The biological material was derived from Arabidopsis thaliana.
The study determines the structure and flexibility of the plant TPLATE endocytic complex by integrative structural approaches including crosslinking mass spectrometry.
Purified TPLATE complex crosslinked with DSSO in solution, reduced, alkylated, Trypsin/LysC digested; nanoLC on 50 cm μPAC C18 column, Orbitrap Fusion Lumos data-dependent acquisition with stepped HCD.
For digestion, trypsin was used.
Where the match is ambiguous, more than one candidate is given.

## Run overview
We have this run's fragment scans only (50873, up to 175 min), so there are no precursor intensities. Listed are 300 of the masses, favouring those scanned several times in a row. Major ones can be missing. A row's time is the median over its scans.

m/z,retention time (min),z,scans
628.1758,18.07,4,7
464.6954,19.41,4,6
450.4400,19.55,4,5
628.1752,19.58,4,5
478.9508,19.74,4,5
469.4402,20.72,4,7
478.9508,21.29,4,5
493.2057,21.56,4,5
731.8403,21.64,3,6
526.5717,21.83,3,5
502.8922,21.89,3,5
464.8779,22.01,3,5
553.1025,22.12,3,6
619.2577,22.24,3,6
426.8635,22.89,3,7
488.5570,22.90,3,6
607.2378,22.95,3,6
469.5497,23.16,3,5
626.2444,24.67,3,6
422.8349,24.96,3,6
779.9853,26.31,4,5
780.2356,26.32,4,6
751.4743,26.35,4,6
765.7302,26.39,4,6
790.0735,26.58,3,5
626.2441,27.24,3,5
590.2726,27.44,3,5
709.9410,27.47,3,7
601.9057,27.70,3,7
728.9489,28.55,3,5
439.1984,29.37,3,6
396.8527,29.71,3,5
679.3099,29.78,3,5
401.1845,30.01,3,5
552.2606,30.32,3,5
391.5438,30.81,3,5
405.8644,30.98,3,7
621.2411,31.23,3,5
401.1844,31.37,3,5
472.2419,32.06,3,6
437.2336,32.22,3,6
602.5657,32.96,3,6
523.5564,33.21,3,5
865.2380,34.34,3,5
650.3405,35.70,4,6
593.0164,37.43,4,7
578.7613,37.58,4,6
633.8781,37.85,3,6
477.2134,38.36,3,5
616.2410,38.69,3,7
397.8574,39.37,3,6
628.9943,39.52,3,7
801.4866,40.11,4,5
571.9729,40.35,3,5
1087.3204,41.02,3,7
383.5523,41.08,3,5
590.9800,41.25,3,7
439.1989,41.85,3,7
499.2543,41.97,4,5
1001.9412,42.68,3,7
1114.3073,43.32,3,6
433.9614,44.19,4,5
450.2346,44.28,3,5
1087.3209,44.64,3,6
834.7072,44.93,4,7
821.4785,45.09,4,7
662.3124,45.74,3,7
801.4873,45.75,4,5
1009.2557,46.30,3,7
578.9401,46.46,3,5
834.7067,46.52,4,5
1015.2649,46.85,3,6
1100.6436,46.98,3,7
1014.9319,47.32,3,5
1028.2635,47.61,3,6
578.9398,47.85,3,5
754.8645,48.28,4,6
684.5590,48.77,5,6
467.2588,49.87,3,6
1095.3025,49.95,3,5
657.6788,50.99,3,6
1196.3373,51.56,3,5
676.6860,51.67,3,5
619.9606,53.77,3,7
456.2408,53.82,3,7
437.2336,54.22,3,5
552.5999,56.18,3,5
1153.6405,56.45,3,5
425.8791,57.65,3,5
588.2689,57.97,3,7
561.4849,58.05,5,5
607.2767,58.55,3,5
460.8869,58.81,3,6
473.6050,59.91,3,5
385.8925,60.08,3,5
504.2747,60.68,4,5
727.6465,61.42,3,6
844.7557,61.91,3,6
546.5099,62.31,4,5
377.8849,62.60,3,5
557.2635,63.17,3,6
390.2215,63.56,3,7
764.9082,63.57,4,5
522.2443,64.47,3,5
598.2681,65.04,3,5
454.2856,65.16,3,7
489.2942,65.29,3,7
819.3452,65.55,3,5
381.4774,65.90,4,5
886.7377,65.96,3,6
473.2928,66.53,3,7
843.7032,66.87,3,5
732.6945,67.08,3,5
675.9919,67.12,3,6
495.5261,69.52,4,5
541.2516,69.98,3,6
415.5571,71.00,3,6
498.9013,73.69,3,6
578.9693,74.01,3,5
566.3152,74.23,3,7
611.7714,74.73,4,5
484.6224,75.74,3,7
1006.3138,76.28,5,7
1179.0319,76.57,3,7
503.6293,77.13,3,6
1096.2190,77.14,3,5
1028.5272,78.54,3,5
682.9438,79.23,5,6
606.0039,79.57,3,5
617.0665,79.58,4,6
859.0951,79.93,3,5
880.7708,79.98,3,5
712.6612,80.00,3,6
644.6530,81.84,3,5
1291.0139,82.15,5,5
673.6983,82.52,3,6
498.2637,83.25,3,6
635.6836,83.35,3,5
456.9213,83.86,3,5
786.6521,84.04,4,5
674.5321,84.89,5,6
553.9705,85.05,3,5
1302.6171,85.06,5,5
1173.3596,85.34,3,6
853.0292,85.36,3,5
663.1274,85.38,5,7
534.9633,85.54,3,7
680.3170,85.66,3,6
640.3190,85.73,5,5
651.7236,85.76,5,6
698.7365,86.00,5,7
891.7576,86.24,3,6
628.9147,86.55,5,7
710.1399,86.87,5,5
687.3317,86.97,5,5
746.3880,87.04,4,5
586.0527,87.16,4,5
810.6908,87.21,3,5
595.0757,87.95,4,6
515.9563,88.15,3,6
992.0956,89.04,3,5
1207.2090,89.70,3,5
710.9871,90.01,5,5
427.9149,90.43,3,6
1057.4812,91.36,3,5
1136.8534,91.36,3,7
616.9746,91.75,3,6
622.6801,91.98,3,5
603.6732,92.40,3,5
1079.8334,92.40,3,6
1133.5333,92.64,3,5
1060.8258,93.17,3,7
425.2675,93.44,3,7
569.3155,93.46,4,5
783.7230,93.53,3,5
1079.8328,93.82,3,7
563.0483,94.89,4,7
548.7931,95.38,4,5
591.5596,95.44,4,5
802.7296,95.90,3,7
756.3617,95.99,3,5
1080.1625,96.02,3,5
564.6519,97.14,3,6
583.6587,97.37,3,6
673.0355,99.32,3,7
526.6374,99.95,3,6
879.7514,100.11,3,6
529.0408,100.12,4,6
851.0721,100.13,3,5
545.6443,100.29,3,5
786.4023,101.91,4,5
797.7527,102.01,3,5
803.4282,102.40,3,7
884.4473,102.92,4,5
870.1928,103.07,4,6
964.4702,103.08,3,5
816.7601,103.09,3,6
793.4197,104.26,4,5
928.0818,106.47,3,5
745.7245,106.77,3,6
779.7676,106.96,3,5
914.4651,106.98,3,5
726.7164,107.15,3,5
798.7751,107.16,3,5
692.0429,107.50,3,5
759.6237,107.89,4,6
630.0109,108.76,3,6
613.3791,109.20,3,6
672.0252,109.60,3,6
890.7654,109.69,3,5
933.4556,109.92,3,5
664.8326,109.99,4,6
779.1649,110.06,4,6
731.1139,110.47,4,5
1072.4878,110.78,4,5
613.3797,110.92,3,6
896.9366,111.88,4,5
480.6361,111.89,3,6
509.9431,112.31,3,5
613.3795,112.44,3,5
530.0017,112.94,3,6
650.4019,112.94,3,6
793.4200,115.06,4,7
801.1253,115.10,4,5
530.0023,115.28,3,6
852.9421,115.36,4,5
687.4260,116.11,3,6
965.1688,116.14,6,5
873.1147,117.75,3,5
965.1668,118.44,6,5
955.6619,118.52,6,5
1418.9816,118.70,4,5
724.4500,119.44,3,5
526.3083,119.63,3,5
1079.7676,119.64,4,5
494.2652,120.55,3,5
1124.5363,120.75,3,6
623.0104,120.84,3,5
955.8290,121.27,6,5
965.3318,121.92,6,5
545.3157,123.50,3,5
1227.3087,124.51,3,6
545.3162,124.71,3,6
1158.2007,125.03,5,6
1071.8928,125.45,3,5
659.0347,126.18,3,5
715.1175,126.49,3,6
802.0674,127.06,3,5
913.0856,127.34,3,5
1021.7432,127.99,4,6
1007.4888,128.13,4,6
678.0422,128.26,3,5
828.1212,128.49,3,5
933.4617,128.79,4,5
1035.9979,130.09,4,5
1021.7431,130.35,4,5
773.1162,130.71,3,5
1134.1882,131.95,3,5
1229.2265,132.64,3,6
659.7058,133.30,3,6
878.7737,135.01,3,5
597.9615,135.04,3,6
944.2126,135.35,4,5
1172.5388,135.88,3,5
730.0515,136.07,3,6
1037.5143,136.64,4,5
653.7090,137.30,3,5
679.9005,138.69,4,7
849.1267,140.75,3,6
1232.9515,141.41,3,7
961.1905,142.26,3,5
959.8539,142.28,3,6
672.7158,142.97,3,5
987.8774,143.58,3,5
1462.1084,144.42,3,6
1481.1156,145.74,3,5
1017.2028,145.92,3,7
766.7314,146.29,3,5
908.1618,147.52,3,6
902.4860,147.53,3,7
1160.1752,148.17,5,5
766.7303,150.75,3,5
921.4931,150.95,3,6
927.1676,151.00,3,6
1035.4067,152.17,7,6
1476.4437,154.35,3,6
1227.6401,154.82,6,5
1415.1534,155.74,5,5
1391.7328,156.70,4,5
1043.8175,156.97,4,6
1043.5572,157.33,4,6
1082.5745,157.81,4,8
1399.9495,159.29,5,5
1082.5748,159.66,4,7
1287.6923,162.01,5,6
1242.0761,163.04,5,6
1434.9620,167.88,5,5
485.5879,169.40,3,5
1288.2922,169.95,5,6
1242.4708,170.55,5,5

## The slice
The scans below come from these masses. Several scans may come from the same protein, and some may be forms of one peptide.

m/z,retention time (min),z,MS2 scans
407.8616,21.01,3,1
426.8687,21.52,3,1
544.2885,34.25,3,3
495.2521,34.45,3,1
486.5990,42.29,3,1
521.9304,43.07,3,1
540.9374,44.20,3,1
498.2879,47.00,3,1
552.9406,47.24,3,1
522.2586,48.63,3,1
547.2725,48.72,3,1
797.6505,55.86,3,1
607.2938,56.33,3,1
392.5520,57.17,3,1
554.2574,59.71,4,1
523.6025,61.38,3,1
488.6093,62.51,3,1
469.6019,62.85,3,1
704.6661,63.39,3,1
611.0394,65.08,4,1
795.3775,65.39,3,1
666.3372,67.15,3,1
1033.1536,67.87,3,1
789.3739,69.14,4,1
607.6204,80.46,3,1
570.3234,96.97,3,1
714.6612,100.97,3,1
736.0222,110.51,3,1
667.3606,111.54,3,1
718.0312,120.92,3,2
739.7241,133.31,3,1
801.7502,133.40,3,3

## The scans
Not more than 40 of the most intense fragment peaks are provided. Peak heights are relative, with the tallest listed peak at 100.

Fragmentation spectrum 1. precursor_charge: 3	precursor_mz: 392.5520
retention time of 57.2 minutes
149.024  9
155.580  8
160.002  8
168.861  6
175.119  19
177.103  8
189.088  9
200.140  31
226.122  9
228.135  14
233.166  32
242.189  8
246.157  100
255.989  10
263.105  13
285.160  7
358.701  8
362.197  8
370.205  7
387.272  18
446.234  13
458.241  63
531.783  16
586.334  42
Candidate peptides:
1) LFDTIKPDAR - confident, 99%
Fragment ions:
175.119 → y1
233.166 → a2
242.189 → int(IK)
246.157 → y2
263.105 → int(FD)
285.160 → y5-NH3(2+)
458.241 → y4
531.783 → y9(2+)
586.334 → y5

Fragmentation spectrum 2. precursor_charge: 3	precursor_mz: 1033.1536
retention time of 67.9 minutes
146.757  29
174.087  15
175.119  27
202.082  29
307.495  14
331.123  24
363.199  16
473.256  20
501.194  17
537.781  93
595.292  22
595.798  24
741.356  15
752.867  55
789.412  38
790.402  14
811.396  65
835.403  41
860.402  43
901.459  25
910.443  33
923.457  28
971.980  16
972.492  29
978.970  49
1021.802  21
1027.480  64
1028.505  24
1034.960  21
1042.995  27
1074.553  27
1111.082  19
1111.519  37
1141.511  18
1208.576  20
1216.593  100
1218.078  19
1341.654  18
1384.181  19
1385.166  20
Candidate peptides:
1) NSESTFPLHQHTVDSLDDERPSIETSR - confident, 99%
Fragment ions:
174.087 → a2
175.119 → y1
202.082 → b2
331.123 → b3
363.199 → y3
473.256 → y8(2+)
501.194 → b5-H2O
537.781 → y9(2+)
595.292 → y10(2+)
595.798 → y10(2+) 13C
752.867 → y13(2+)
789.412 → y7
910.443 → y16(2+)
978.970 → y17(2+)
1027.480 → parent-NH3(3+)
1042.995 → y18(2+)
1074.553 → y9
1111.519 → y19(2+)
1141.511 → b10
1216.593 → y21(2+)
1384.181 → y24(2+)

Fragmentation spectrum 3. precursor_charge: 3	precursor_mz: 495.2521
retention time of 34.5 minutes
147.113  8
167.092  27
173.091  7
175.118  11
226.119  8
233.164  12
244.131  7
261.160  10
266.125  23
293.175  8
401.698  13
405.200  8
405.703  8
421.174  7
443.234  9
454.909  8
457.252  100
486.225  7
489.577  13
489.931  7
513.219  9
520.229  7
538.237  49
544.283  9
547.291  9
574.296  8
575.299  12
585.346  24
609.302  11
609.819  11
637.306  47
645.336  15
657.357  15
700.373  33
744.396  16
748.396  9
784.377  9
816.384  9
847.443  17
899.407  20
Candidate peptides:
1) H(+57.02)AASNVFDKPGQR - tentative, 60%
2) (+57.02)-HAASNVFDKPGQR - doubtful, 30%
The peaks do not settle the modification site.
Fragment ions (best match):
167.092 → a1
175.118 → y1
244.131 → int(DK)
266.125 → b2
293.175 → y5(2+)
457.252 → y4
489.577 → parent-NH3(3+)
520.229 → b5-H2O
538.237 → b5
574.296 → y10(2+)
585.346 → y5
609.819 → y11(2+)
637.306 → b6
645.336 → y12(2+)
700.373 → y6
784.377 → b7
847.443 → y7
899.407 → b8

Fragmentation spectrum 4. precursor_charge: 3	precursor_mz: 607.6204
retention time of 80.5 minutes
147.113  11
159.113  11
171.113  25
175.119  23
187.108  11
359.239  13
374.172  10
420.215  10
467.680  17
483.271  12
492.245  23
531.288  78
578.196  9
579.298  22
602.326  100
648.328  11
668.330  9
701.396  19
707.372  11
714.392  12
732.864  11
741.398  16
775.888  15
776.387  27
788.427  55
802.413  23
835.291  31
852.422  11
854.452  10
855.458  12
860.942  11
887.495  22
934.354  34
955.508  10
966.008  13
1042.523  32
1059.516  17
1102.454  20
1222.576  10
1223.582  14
Candidate peptides:
1) SSDQC(+57.02)AEGVVSVAGDALR - confident, 99%
Fragment ions:
159.113 → int(VS-CO)
171.113 → int(VA)
175.119 → y1
187.108 → int(VS)
359.239 → y3
531.288 → y5
578.196 → b5
602.326 → y6
701.396 → y7
788.427 → y8
835.291 → b8
887.495 → y9
934.354 → b9
1102.454 → b11-H2O

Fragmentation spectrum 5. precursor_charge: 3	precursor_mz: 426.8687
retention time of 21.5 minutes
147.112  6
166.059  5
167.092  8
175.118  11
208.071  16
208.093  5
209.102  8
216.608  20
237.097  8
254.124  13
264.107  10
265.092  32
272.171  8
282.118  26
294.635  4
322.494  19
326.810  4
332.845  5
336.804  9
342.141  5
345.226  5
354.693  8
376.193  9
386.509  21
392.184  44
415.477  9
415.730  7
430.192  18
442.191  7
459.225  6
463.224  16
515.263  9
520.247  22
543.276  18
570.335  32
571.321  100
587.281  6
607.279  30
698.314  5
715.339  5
Candidate peptides:
1) (+57.02)-KEDIESGSNSR - doubtful, 30%
2) KE(+57.02)DIESGSNSR - doubtful, 20%
3) KED(+57.02)IESGSNSR - doubtful, 10%
4) K(+57.02)EDIESGSNSR - doubtful, 10%
5) none of these - doubtful, 30%
The peaks do not settle the modification site.
Fragment ions (best match):
175.118 → y1
376.193 → y3
430.192 → b3
463.224 → y4
520.247 → y5
543.276 → b4
607.279 → y6

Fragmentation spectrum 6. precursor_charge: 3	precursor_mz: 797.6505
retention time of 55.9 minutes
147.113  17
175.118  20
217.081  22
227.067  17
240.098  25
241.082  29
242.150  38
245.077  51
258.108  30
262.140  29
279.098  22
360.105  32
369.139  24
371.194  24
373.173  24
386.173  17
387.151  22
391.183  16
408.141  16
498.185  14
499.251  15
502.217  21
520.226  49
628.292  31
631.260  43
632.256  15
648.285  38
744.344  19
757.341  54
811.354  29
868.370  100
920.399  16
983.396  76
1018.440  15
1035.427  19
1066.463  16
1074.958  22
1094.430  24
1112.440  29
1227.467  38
Candidate peptides:
1) LQEQEEYDEDEDGYQEEDK - confident, 99%
Fragment ions:
147.113 → y1
217.081 → int(DE-CO)
227.067 → int(DE-H2O)
240.098 → int(QE-H2O)
242.150 → b2
245.077 → int(DE)
258.108 → int(QE)
262.140 → y2
279.098 → int(YD)
360.105 → int(DED)
369.139 → int(EQE-H2O)
371.194 → b3
373.173 → y3-H2O
387.151 → int(EQE)
391.183 → y3
408.141 → int(EYD)
499.251 → b4
502.217 → y4-H2O
520.226 → y4
628.292 → b5
631.260 → y5-NH3
648.285 → y5
757.341 → b6
811.354 → y6
868.370 → y7
920.399 → b7
983.396 → y8
1035.427 → b8
1094.430 → y9-H2O
1112.440 → y9
1227.467 → y10

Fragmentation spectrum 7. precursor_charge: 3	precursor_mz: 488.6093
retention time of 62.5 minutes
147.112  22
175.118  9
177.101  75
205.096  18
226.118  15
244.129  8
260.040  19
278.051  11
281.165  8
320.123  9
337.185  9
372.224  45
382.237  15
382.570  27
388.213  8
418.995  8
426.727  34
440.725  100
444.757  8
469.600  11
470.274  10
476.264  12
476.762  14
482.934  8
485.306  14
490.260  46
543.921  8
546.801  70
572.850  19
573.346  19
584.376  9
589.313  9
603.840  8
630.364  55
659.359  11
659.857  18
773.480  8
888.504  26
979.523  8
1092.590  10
Candidate peptides:
1) GFDLRPH(+57.02)VLPQK - leaning, 75%
2) none of these - doubtful, 25%
Fragment ions:
147.112 → y1
177.101 → a2
205.096 → b2
226.118 → int(PQ)
320.123 → b3
372.224 → y3
382.237 → y9(3+)
440.725 → b7(2+)
469.600 → y11(3+)
482.934 → parent-NH3(3+)
485.306 → y4
490.260 → b8(2+)
546.801 → b9(2+)
572.850 → y9(2+)
573.346 → y9(2+) 13C
584.376 → y5
589.313 → b5
630.364 → y10(2+)
659.359 → b11(2+)
979.523 → b8
1092.590 → b9

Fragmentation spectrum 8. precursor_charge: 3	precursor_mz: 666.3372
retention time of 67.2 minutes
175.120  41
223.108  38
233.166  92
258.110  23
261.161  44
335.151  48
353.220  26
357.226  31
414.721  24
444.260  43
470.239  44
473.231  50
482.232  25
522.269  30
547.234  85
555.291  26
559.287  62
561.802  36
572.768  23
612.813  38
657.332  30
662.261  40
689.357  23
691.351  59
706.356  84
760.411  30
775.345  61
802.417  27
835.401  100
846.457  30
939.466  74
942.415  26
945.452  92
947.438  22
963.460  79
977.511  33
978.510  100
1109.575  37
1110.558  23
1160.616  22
Candidate peptides:
1) IGRPTDNGQIGIIDPDC(+57.02)R - fairly confident, 90%
Fragment ions:
175.120 → y1
335.151 → y2
470.239 → b9(2+)
473.231 → y8(2+)
547.234 → y4
555.291 → b11(2+)
662.261 → y5
775.345 → y6
939.466 → b9
945.452 → y8
1109.575 → b11

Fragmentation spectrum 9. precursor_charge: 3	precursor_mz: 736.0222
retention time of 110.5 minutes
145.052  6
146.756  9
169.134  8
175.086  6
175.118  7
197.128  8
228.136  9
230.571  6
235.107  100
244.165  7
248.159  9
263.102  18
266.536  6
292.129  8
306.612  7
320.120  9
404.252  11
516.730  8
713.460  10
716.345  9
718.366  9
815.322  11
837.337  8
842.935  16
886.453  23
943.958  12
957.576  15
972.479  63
Candidate peptides:
1) DFGDSGFDVH(+57.02)DPFPVLGVTK - doubtful, 30%
2) none of these - leaning, 70%
Fragment ions:
169.134 → int(PV-CO)
197.128 → int(PV)
235.107 → a2
248.159 → y2
263.102 → b2
292.129 → a3
320.120 → b3
404.252 → y4
713.460 → y7
842.935 → y15(2+)
886.453 → y16(2+)
943.958 → y17(2+)
957.576 → y9
972.479 → y18(2+)

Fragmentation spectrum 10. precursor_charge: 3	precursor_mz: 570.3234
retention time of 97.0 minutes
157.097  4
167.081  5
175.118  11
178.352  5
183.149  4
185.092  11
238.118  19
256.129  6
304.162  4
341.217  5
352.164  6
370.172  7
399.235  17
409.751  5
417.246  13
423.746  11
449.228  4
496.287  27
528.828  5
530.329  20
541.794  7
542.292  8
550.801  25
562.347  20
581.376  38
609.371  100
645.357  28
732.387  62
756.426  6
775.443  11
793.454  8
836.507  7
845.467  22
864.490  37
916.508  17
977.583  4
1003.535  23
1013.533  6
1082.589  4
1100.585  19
Candidate peptides:
1) RIEPIPSALSDIIER - confident, 99%
Fragment ions:
157.097 → int(PS-CO)
167.081 → int(PS-H2O)
175.118 → y1
185.092 → int(PS)
238.118 → int(PSA-H2O)
256.129 → int(PSA)
304.162 → y2
399.235 → b3
417.246 → y3
423.746 → b8-H2O(2+)
496.287 → b4
530.329 → y4
541.794 → y10-H2O(2+)
542.292 → y10-NH3(2+)
550.801 → y10(2+)
581.376 → a5
609.371 → b5
645.357 → y5
732.387 → y6
775.443 → b7-H2O
793.454 → b7
845.467 → y7
864.490 → b8
916.508 → y8
977.583 → b9
1003.535 → y9
1082.589 → y10-H2O
1100.585 → y10

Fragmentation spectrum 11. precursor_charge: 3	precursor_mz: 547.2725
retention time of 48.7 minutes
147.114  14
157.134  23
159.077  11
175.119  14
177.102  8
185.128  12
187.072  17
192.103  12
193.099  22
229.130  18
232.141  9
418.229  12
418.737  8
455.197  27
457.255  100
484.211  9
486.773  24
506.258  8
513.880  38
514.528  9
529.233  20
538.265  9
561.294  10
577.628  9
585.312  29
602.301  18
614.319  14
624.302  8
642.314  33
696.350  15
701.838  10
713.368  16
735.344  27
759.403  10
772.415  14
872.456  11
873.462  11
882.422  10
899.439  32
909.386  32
Candidate peptides:
1) VGGGEEIVGEQQPQGR - confident, 99%
Fragment ions:
159.077 → int(GE-CO)
175.119 → y1
187.072 → int(GE)
229.130 → y4(2+)
232.141 → y2
457.255 → y4
529.233 → b6
585.312 → y5
614.319 → a7
624.302 → b7-H2O
642.314 → b7
696.350 → y6-NH3
713.368 → y6
882.422 → y8-NH3
899.439 → y8

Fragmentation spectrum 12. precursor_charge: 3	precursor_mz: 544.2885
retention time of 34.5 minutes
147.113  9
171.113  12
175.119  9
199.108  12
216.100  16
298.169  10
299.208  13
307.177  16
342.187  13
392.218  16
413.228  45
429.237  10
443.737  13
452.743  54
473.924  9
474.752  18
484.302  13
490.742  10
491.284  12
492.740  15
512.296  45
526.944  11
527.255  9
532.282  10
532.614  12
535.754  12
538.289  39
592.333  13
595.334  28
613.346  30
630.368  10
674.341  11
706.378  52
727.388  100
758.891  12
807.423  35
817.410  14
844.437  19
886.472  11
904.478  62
Candidate peptides:
1) (+57.02)-RQAVTNPTNTVSGTK - leaning, 75%
2) none of these - doubtful, 25%
Fragment ions:
147.113 → y1
171.113 → int(AV)
199.108 → int(PT)
216.100 → int(TN)
298.169 → b5-H2O(2+)
307.177 → b5(2+)
342.187 → b2
392.218 → y4
413.228 → b3
443.737 → y9-H2O(2+)
452.743 → y9(2+)
484.302 → a4
491.284 → y5
512.296 → b4
538.289 → parent-H2O(3+)
592.333 → y6
595.334 → b5-H2O
613.346 → b5
706.378 → y7
727.388 → b6
807.423 → y8
886.472 → y9-H2O
904.478 → y9

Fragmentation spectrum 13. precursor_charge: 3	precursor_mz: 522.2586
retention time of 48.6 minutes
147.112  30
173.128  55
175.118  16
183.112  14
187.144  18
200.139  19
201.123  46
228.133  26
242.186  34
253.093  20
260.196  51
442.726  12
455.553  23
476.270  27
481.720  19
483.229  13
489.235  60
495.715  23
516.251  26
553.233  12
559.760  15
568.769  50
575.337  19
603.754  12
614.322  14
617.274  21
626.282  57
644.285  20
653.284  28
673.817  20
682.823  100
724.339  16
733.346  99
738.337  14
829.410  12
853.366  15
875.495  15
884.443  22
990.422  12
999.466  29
Candidate peptides:
1) VTLDHN(+0.98)GDHVSELK - confident, 99%
Fragment ions:
147.112 → y1
173.128 → a2
183.112 → b2-H2O
201.123 → b2
242.186 → y2-H2O
253.093 → int(DH)
260.196 → y2
442.726 → y8(2+)
455.553 → y12(3+)
476.270 → y4
489.235 → y13(3+)
495.715 → b9(2+)
516.251 → parent-H2O(3+)
559.760 → y10-H2O(2+)
568.769 → y10(2+)
575.337 → y5
617.274 → y11-H2O(2+)
626.282 → y11(2+)
644.285 → b12-H2O(2+)
653.284 → b12(2+)
673.817 → y12-H2O(2+)
682.823 → y12(2+)
724.339 → y13-H2O(2+)
733.346 → y13(2+)
738.337 → b7
853.366 → b8
884.443 → y8
990.422 → b9
999.466 → y9

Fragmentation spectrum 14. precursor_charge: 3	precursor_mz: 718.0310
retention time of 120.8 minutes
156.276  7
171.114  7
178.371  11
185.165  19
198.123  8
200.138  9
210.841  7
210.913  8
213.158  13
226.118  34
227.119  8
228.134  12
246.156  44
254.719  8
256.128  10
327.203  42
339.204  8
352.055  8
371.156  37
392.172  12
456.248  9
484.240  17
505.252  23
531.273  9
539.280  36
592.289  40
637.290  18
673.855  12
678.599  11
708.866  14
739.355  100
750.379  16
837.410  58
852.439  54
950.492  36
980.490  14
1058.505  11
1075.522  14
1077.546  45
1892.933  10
Candidate peptides:
1) VLNIFEEETPQIFSLC(+57.02)GR - confident, 99%
Fragment ions:
185.165 → a2
198.123 → int(PQ-CO)
200.138 → int(LN-CO)
213.158 → b2
226.118 → int(PQ)
227.119 → int(PQ) 13C
228.134 → int(LN)
327.203 → b3
339.204 → int(PQI)
392.172 → y3
505.252 → y4
539.280 → y9(2+)
592.289 → y5
739.355 → y6
852.439 → y7
980.490 → y8
1058.505 → b9-NH3
1075.522 → b9
1077.546 → y9

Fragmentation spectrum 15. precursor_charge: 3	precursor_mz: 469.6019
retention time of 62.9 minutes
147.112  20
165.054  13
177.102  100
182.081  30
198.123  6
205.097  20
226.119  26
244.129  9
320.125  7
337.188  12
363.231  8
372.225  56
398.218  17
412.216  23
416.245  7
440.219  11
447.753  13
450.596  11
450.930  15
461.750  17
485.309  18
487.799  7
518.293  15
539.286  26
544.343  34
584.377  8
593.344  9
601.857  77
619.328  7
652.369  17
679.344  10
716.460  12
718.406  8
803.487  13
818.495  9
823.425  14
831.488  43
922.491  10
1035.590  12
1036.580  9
Candidate peptides:
1) GFDLRPHVLPQK - confident, 99%
Fragment ions:
147.112 → y1
177.102 → a2
198.123 → int(PQ-CO)
205.097 → b2
226.119 → int(PQ)
320.125 → b3
363.231 → y9(3+)
372.225 → y3
412.216 → b7(2+)
450.596 → y11(3+)
450.930 → y11(3+) 13C
461.750 → b8(2+)
485.309 → y4
487.799 → y8(2+)
518.293 → b9(2+)
544.343 → y9(2+)
584.377 → y5
593.344 → y10-NH3(2+)
601.857 → y10(2+)
818.495 → y7
823.425 → b7
922.491 → b8
1035.590 → b9

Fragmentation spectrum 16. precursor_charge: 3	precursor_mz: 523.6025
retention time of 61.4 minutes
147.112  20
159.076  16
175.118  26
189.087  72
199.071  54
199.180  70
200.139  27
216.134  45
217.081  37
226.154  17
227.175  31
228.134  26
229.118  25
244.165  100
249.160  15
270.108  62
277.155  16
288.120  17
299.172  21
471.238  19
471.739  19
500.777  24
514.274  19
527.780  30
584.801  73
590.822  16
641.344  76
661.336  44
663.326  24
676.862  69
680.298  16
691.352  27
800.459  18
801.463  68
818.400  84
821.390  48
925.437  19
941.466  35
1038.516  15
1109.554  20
Candidate peptides:
1) DTALNISTH(+57.02)DSIPK - leaning, 65%
2) DTALNISTHD(+57.02)SIPK - doubtful, 10%
3) none of these - doubtful, 25%
The peaks do not settle the modification site.
Fragment ions (best match):
147.112 → y1
189.087 → a2
199.071 → b2-H2O
200.139 → int(LN-CO)
217.081 → b2
226.154 → y2-H2O
228.134 → int(LN)
244.165 → y2
270.108 → b3-H2O
288.120 → b3
299.172 → int(ALN)
471.238 → y8(2+)
471.739 → y8(2+) 13C
527.780 → y9(2+)
584.801 → y10(2+)
641.344 → y11(2+)
663.326 → b12(2+)
676.862 → y12(2+)
941.466 → y8

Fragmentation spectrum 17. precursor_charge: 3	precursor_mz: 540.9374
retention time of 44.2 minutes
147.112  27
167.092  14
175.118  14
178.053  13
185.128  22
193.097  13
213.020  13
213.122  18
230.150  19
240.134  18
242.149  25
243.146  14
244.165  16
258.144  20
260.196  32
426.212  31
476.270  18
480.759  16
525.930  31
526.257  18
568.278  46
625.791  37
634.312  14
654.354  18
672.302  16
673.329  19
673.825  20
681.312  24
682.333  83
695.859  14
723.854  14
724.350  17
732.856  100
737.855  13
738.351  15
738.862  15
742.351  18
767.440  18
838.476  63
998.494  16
Against scan 13, the neutral mass is about 56.04 Da heavier. Shared peaks include that scan's y1, y2 and y4. Shifted by that mass, divided by the ion's charge: scan 13's b12(2+) to 681.312.
Candidate peptides:
1) (+57.02)-VTLDHNGDHVSELK - fairly confident, 85%
2) none of these - doubtful, 15%
Fragment ions:
147.112 → y1
230.150 → a2
240.134 → b2-H2O
258.144 → b2
260.196 → y2
476.270 → y4
568.278 → y10(2+)
625.791 → y11(2+)
672.302 → b12-H2O(2+)
673.329 → y12-H2O(2+)
673.825 → y12-NH3(2+)
681.312 → b12(2+)
682.333 → y12(2+)
723.854 → y13-H2O(2+)
724.350 → y13-NH3(2+)
732.856 → y13(2+)
737.855 → b13(2+)
738.351 → b13(2+) 13C
998.494 → y9

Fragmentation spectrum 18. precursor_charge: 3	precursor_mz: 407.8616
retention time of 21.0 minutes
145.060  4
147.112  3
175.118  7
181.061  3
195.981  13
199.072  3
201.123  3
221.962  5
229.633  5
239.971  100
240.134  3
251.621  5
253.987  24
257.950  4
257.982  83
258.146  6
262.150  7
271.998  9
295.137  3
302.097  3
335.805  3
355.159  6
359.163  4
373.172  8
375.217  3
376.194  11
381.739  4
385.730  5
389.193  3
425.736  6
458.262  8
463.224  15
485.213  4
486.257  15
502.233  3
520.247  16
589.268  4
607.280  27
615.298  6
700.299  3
Candidate peptides:
1) KEDIESGSNSR - confident, 99%
Fragment ions:
175.118 → y1
240.134 → b2-H2O
251.621 → y5-H2O(2+)
258.146 → b2
262.150 → y2
295.137 → y6-H2O(2+)
355.159 → b3-H2O
359.163 → y3-NH3
373.172 → b3
376.194 → y3
458.262 → a4
463.224 → y4
486.257 → b4
502.233 → y5-H2O
520.247 → y5
589.268 → y6-H2O
607.280 → y6
615.298 → b5

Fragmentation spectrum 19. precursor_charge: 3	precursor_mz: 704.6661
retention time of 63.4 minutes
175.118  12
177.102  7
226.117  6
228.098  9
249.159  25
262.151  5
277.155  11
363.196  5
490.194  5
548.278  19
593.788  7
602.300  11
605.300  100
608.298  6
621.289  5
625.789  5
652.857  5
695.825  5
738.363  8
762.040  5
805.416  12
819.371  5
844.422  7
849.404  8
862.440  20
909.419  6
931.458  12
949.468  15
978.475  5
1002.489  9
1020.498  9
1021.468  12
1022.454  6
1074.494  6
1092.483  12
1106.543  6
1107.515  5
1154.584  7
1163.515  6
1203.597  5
Candidate peptides:
1) IYGGTELDDGAASGTVGGQTSR - confident, 99%
Fragment ions:
175.118 → y1
249.159 → a2
262.151 → y2
277.155 → b2
363.196 → y3
548.278 → y5
605.300 → y6
621.289 → b6
805.416 → y8
844.422 → y9-H2O
849.404 → b8
862.440 → y9
909.419 → y20-H2O(2+)
931.458 → y10-H2O
949.468 → y10
1002.489 → y11-H2O
1020.498 → y11
1092.483 → b11
1163.515 → b12

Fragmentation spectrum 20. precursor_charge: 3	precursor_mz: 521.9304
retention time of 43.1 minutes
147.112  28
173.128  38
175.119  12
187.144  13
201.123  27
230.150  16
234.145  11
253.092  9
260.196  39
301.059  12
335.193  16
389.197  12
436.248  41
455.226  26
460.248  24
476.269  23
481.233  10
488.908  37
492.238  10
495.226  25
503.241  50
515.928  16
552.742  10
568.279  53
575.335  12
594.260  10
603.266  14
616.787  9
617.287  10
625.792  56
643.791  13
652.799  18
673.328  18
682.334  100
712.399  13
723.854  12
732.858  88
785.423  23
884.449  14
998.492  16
Compared with scan 17, this peptide measures about 57.02 Da lighter. The peaks in common include that scan's y1, y2, y4, y9, y10(2+), y11(2+), y12(2+) and y13(2+). Shifted by that mass, divided by the ion's charge: that scan's b2 to 201.123, b12(2+) to 652.799.
Candidate peptides:
1) VTLDHNGDHVSELK - confident, 99%
Fragment ions:
147.112 → y1
173.128 → a2
201.123 → b2
253.092 → int(DH)
260.196 → y2
455.226 → y12(3+)
476.269 → y4
488.908 → y13(3+)
495.226 → b9(2+)
515.928 → parent-H2O(3+)
568.279 → y10(2+)
575.335 → y5
616.787 → y11-H2O(2+)
617.287 → y11-H2O(2+) 13C
625.792 → y11(2+)
643.791 → b12-H2O(2+)
652.799 → b12(2+)
673.328 → y12-H2O(2+)
682.334 → y12(2+)
712.399 → y6
723.854 → y13-H2O(2+)
732.858 → y13(2+)
884.449 → y8
998.492 → y9

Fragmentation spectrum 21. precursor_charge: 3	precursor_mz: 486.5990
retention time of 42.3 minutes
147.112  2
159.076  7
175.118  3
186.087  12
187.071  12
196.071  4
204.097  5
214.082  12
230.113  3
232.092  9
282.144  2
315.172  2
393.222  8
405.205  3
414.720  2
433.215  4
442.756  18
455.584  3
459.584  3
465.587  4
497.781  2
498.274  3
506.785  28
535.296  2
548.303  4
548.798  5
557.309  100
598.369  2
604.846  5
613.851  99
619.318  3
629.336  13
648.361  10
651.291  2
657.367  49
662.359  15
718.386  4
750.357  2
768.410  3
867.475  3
Candidate peptides:
1) (+57.02)-SSLTQVRPVSGGGR - fairly confident, 85%
2) none of these - doubtful, 15%
Fragment ions:
175.118 → y1
204.097 → a2
214.082 → b2-H2O
230.113 → int(TQ)
232.092 → b2
315.172 → y7(2+)
393.222 → y8(2+)
433.215 → y5
442.756 → y9(2+)
497.781 → y10-H2O(2+)
498.274 → y10-NH3(2+)
506.785 → y10(2+)
548.798 → y11-NH3(2+)
557.309 → y11(2+)
604.846 → y12-H2O(2+)
613.851 → y12(2+)
629.336 → y7
648.361 → y13-H2O(2+)
657.367 → y13(2+)
768.410 → y8-NH3
867.475 → y9-NH3

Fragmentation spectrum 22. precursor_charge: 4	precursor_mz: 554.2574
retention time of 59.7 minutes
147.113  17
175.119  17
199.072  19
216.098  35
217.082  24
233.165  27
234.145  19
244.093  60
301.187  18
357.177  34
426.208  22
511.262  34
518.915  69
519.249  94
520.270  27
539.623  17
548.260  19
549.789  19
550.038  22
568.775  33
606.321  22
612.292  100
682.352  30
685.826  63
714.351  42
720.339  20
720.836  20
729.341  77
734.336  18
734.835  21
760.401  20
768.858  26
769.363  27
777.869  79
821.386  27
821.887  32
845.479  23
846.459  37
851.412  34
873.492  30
Candidate peptides:
1) NELSESPSFSDGLHSSEHVR - confident, 99%
Fragment ions:
175.119 → y1
199.072 → int(SE-H2O)
216.098 → a2
217.082 → int(SE)
244.093 → b2
357.177 → b3
426.208 → y7(2+)
511.262 → y9(2+)
518.915 → y14(3+)
519.249 → y14(3+) 13C
568.775 → y10(2+)
612.292 → y11(2+)
685.826 → y12(2+)
714.351 → y6
720.339 → y13-H2O(2+)
720.836 → y13-H2O(2+) 13C
729.341 → y13(2+)
768.858 → y14-H2O(2+)
769.363 → y14-H2O(2+) 13C
777.869 → y14(2+)
821.386 → y15(2+)
821.887 → y15(2+) 13C
851.412 → y7

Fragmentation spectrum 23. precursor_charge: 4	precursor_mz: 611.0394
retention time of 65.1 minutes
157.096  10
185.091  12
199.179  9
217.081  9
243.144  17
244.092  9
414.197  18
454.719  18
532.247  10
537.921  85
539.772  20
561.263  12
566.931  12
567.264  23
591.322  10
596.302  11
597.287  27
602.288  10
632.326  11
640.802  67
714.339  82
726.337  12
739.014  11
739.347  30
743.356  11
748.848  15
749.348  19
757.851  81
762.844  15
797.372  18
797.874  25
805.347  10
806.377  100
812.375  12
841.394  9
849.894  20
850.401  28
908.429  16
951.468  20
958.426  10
Candidate peptides:
1) LGNELSESPSFSDGLH(+57.02)SSEHVR - doubtful, 25%
2) LGNELSESPSFSDGLHSSEH(+57.02)VR - doubtful, 15%
3) none of these - tentative, 60%
The peaks do not settle the modification site.
Fragment ions (best match):
157.096 → int(SP-CO)
185.091 → int(SP)
217.081 → int(SE)
244.092 → int(NE)
414.197 → b4
454.719 → y7(2+)
537.921 → y14(3+)
539.772 → y9(2+)
566.931 → y15(3+)
567.264 → y15(3+) 13C
596.302 → b6-H2O
597.287 → y10(2+)
640.802 → y11(2+)
743.356 → b7
748.848 → y13-H2O(2+)
749.348 → y13-H2O(2+) 13C
757.851 → y13(2+)
797.372 → y14-H2O(2+)
797.874 → y14-H2O(2+) 13C
806.377 → y14(2+)
812.375 → b8-H2O
849.894 → y15(2+)
850.401 → y15(2+) 13C
908.429 → y7

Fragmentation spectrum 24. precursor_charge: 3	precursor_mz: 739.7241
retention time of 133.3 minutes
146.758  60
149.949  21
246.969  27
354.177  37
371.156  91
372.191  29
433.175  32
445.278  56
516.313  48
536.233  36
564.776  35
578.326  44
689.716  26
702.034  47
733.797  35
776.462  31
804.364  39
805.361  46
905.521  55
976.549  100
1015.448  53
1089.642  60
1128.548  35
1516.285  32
Candidate peptides:
1) (+57.02)-ISNPYGDPNILAEFIAGQLK - doubtful, 35%
2) none of these - leaning, 65%
Fragment ions:
354.177 → b3-H2O
372.191 → b3
433.175 → int(PYGD)
445.278 → y4
516.313 → y5
776.462 → y7
804.364 → b7
905.521 → y8
976.549 → y9
1015.448 → b9
1089.642 → y10
1128.548 → b10

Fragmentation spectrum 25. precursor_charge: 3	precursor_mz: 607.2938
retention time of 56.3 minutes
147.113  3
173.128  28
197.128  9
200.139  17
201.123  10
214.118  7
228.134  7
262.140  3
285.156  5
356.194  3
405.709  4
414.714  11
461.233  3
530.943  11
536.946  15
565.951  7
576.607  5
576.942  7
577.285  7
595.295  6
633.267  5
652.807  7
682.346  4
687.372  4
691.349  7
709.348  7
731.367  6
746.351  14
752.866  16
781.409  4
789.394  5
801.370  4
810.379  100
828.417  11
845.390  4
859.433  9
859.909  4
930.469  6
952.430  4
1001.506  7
Candidate peptides:
1) TVDSLDDERPSIETSR - fairly confident, 90%
Fragment ions:
173.128 → a2
201.123 → b2
595.295 → y10(2+)
652.807 → y11(2+)
709.348 → y12(2+)
752.866 → y13(2+)
801.370 → y14-H2O(2+)
810.379 → y14(2+)
859.909 → y15(2+)

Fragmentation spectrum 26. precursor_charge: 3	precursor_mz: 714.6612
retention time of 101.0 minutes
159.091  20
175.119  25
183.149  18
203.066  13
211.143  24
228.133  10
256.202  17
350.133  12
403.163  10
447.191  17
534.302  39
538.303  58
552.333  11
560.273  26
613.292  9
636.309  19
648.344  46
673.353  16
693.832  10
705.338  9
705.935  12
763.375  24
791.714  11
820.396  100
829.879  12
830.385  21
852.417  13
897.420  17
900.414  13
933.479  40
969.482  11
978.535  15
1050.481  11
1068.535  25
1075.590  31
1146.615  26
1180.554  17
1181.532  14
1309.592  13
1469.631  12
Candidate peptides:
1) SDFPIIC(+57.02)ESC(+57.02)LGDNPYVR - confident, 99%
Fragment ions:
175.119 → y1
183.149 → int(PI-CO)
203.066 → b2
211.143 → int(PI)
350.133 → b3
403.163 → int(IC(+57.02)E)
447.191 → b4
534.302 → y4
560.273 → b5
648.344 → y5
673.353 → b6
763.375 → y6
820.396 → y7
933.479 → y8
1180.554 → y10
1309.592 → y11
1469.631 → y12

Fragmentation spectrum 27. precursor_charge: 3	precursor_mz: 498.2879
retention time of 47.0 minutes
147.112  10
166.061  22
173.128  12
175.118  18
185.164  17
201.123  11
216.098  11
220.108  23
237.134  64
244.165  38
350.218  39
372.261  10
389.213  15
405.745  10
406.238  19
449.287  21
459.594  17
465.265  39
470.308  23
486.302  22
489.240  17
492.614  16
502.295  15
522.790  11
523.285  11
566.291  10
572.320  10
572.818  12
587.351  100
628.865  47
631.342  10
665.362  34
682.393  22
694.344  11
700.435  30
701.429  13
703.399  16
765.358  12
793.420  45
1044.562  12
Candidate peptides:
1) VHLVTDQLTNKPK - confident, 99%
Fragment ions:
147.112 → y1
173.128 → int(VT-CO)
201.123 → int(VT)
216.098 → int(TN)
237.134 → b2
244.165 → y2
350.218 → b3
372.261 → y3
405.745 → y7-H2O(2+)
406.238 → y7-NH3(2+)
449.287 → b4
465.265 → y12(3+)
486.302 → y4
492.614 → parent-NH3(3+)
522.790 → y9(2+)
572.320 → y10(2+)
572.818 → y10(2+) 13C
587.351 → y5
628.865 → y11(2+)
665.362 → b6
700.435 → y6
793.420 → b7
1044.562 → y9

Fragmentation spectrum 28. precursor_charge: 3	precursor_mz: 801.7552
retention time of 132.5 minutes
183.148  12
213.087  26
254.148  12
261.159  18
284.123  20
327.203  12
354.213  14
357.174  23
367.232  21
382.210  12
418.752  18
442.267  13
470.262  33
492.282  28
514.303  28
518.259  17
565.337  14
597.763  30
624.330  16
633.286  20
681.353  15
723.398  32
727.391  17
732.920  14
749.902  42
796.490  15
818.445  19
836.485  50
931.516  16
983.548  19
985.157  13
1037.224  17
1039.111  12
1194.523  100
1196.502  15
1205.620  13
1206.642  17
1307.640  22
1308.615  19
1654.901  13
Candidate peptides:
1) (+57.02)-LEGLPGVLFILPDSYVDQENK - leaning, 70%
2) none of these - doubtful, 30%
Fragment ions:
213.087 → int(PD)
254.148 → int(PGV)
261.159 → y2
357.174 → b3
367.232 → int(LPGV)
442.267 → a4
470.262 → b4
514.303 → int(PGVLF)
518.259 → y4
597.763 → y10(2+)
624.330 → b6
633.286 → y5
723.398 → b7
836.485 → b8
983.548 → b9
1194.523 → y10

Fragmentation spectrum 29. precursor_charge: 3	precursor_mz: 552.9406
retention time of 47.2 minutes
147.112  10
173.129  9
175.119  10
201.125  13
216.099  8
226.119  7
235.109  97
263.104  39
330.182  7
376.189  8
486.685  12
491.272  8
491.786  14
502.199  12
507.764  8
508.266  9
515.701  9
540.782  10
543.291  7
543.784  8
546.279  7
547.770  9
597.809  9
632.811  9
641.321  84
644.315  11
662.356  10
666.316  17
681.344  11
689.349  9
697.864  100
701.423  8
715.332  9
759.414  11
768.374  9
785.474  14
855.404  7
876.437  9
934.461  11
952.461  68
Candidate peptides:
1) DFLSNKPSSSSSSVSK - confident, 99%
Fragment ions:
147.112 → y1
173.129 → int(LS-CO)
201.125 → int(LS)
235.109 → a2
263.104 → b2
376.189 → b3
540.782 → y11(2+)
597.809 → y12(2+)
632.811 → y13-NH3(2+)
641.321 → y13(2+)
681.344 → y7
689.349 → y14-NH3(2+)
697.864 → y14(2+)
768.374 → y8
855.404 → y9
934.461 → y10-H2O
952.461 → y10

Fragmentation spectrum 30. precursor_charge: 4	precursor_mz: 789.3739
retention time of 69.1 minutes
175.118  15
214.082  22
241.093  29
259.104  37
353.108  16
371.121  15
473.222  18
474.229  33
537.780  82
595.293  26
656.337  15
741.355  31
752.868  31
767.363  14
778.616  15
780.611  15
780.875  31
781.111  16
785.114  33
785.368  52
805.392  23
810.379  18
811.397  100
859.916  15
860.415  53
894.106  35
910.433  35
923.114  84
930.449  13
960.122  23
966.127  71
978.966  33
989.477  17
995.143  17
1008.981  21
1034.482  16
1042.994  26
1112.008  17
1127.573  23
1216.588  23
Against scan 2, the neutral mass is about 57.03 Da heavier. The peaks in common include scan 2's y1, y9(2+), y10(2+), y13(2+), y16(2+), y17(2+), y18(2+) and y21(2+). Moved by the same mass: that scan's b2 to 259.104.
Candidate peptides:
1) (+57.02)-NSESTFPLHQHTVDSLDDERPSIETSR - leaning, 75%
2) none of these - doubtful, 25%
Fragment ions:
175.118 → y1
241.093 → b2-H2O
259.104 → b2
371.121 → b3-NH3
474.229 → y4-H2O
537.780 → y9(2+)
595.293 → y10(2+)
741.355 → y19(3+)
752.868 → y13(2+)
785.114 → parent-NH3(4+)
785.368 → parent-NH3(4+) 13C
810.379 → y14(2+)
811.397 → y21(3+)
859.916 → y15(2+)
860.415 → y22(3+)
894.106 → y23(3+)
910.433 → y16(2+)
923.114 → y24(3+)
966.127 → y25(3+)
978.966 → y17(2+)
995.143 → y26(3+)
1034.482 → y18-NH3(2+)
1042.994 → y18(2+)
1216.588 → y21(2+)

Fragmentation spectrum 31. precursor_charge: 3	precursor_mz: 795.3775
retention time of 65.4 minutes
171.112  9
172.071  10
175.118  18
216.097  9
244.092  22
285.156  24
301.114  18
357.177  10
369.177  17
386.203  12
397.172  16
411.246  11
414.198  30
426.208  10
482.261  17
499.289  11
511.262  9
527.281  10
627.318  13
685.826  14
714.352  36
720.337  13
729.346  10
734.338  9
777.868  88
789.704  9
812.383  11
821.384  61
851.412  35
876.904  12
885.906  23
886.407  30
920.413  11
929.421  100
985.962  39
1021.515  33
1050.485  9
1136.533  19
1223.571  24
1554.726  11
Against scan 22, this peptide measures about 170.11 Da heavier. Shared peaks include scan 22's y6, y7, y7(2+), y9(2+), y12(2+), y13(2+), y14(2+) and y15(2+). Moved by the same mass: scan 22's b2 to 414.198 (b4 here), b3 to 527.281 (b5 here).
Candidate peptides:
1) LGNELSESPSFSDGLHSSEHVR - confident, 99%
Fragment ions:
171.112 → b2
172.071 → int(GN)
175.118 → y1
216.097 → int(NE-CO)
244.092 → int(NE)
285.156 → b3
301.114 → int(GNE)
357.177 → int(NEL)
386.203 → a4
397.172 → b4-NH3
411.246 → y3
414.198 → b4
426.208 → y7(2+)
499.289 → a5
511.262 → y9(2+)
527.281 → b5
627.318 → y5
685.826 → y12(2+)
714.352 → y6
720.337 → y13-H2O(2+)
729.346 → y13(2+)
777.868 → y14(2+)
789.704 → parent-NH3(3+)
812.383 → b8-H2O
821.384 → y15(2+)
851.412 → y7
876.904 → y16-H2O(2+)
885.906 → y16(2+)
886.407 → y16(2+) 13C
920.413 → y17-H2O(2+)
929.421 → y17(2+)
985.962 → y18(2+)
1021.515 → y9
1050.485 → y19(2+)
1136.533 → y10
1223.571 → y11
1554.726 → y14

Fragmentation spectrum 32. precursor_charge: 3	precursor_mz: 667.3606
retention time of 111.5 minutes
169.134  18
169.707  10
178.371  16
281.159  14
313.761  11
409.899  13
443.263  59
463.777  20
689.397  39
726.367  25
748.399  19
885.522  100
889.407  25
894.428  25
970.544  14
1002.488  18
Candidate peptides:
1) EFPVTEDALLPVGTSLGVR - tentative, 60%
2) none of these - tentative, 40%
Fragment ions:
443.263 → y9(2+)
689.397 → y7
885.522 → y9
889.407 → b8
1002.488 → b9

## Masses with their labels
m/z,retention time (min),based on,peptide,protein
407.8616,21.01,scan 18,KEDIESGSNSR,Uncharacterized protein (A0A178V8C7)
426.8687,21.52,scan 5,(+57.02)-KEDIESGSNSR (only a guess),"Uncharacterized protein (A0A178V8C7), if the peptide is right"
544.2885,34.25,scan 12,(+57.02)-RQAVTNPTNTVSGTK (uncertain),"HSP70-10, if the peptide is right"
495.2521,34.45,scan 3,H(+57.02)AASNVFDKPGQR (site uncertain),Uncharacterized protein (A0A178V8C7)
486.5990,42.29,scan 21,(+57.02)-SSLTQVRPVSGGGR,Uncharacterized protein (A0A178V8C7)
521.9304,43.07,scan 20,VTLDHNGDHVSELK,SAP130A
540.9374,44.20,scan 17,(+57.02)-VTLDHNGDHVSELK,SAP130A
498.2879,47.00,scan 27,VHLVTDQLTNKPK,RNU1
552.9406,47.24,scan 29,DFLSNKPSSSSSSVSK,At3g22670
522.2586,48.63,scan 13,VTLDHN(+0.98)GDHVSELK,SAP130A
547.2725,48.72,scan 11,VGGGEEIVGEQQPQGR,RNU1
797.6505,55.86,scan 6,LQEQEEYDEDEDGYQEEDK,Uncharacterized protein (A0A178V8C7)
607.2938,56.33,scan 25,TVDSLDDERPSIETSR,Uncharacterized protein (A0A178V8C7)
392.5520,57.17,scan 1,LFDTIKPDAR,At3g22670
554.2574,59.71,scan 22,NELSESPSFSDGLHSSEHVR,Uncharacterized protein (A0A178V8C7)
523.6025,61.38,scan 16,DTALNISTH(+57.02)DSIPK (uncertain),"At1g07360 (or a close relative), if the peptide is right"
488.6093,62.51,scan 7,GFDLRPH(+57.02)VLPQK (uncertain),"Uncharacterized protein (A0A178V8C7), if the peptide is right"
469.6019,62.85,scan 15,GFDLRPHVLPQK,Uncharacterized protein (A0A178V8C7)
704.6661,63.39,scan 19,IYGGTELDDGAASGTVGGQTSR,Uncharacterized protein (A0A178V8C7)
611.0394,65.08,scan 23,LGNELSESPSFSDGLH(+57.02)SSEHVR (only a guess),"Uncharacterized protein (A0A178V8C7), if the peptide is right"
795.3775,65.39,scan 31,LGNELSESPSFSDGLHSSEHVR,Uncharacterized protein (A0A178V8C7)
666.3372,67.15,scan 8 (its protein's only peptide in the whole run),IGRPTDNGQIGIIDPDC(+57.02)R,DDB1A (or a close relative) (rests on one peptide)
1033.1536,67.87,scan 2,NSESTFPLHQHTVDSLDDERPSIETSR,Uncharacterized protein (A0A178V8C7)
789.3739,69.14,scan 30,(+57.02)-NSESTFPLHQHTVDSLDDERPSIETSR (uncertain),"Uncharacterized protein (A0A178V8C7), if the peptide is right"
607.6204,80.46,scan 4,SSDQC(+57.02)AEGVVSVAGDALR,SAP130A
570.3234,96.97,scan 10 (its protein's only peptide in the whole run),RIEPIPSALSDIIER,F10B6.11 (Q9LQV9) (rests on one peptide)
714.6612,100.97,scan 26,SDFPIIC(+57.02)ESC(+57.02)LGDNPYVR,At1g07360 (or a close relative)
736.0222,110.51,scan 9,DFGDSGFDVH(+57.02)DPFPVLGVTK (only a guess),"Uncharacterized protein (A0A178V8C7), if the peptide is right"
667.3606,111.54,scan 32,EFPVTEDALLPVGTSLGVR (uncertain),"RPL3B, if the peptide is right"
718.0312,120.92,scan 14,VLNIFEEETPQIFSLC(+57.02)GR,SAP130A
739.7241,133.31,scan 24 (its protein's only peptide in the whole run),(+57.02)-ISNPYGDPNILAEFIAGQLK (only a guess),"rps3, if the peptide is right (rests on one peptide)"
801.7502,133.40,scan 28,(+57.02)-LEGLPGVLFILPDSYVDQENK (uncertain),"MORF5, if the peptide is right"

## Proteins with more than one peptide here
- Scans 1 and 29: 2 peptides of Pentatricopeptide repeat-containing protein At3g22670, mitochondrial (At3g22670, Q9LUJ4). These scans cover residues 50-65 and 265-274 of its 562 residues.
- Scans 2, 3, 6, 15, 18, 19, 21, 22, 25 and 31: 10 peptides of Uncharacterized protein (AXX17_At3g44550, A0A178V8C7). These scans cover residues 243-264, 314-338, 345-358, 703-713, 986-1004, 1053-1079 and 1802-1823 of its 2221 residues. Scans 5, 7, 9, 23 and 30 may belong here too.
- Scans 4, 13, 14, 17 and 20: 3 peptides of Spliceosome-associated protein 130 A (SAP130A, P0DKL4). These scans cover residues 309-322, 410-427 and 741-758 of its 1214 residues.
- Scans 11 and 27: 2 peptides of U1 small nuclear ribonucleoprotein 70 kDa (RNU1, Q42404). These scans cover residues 167-179 and 236-251 of its 427 residues.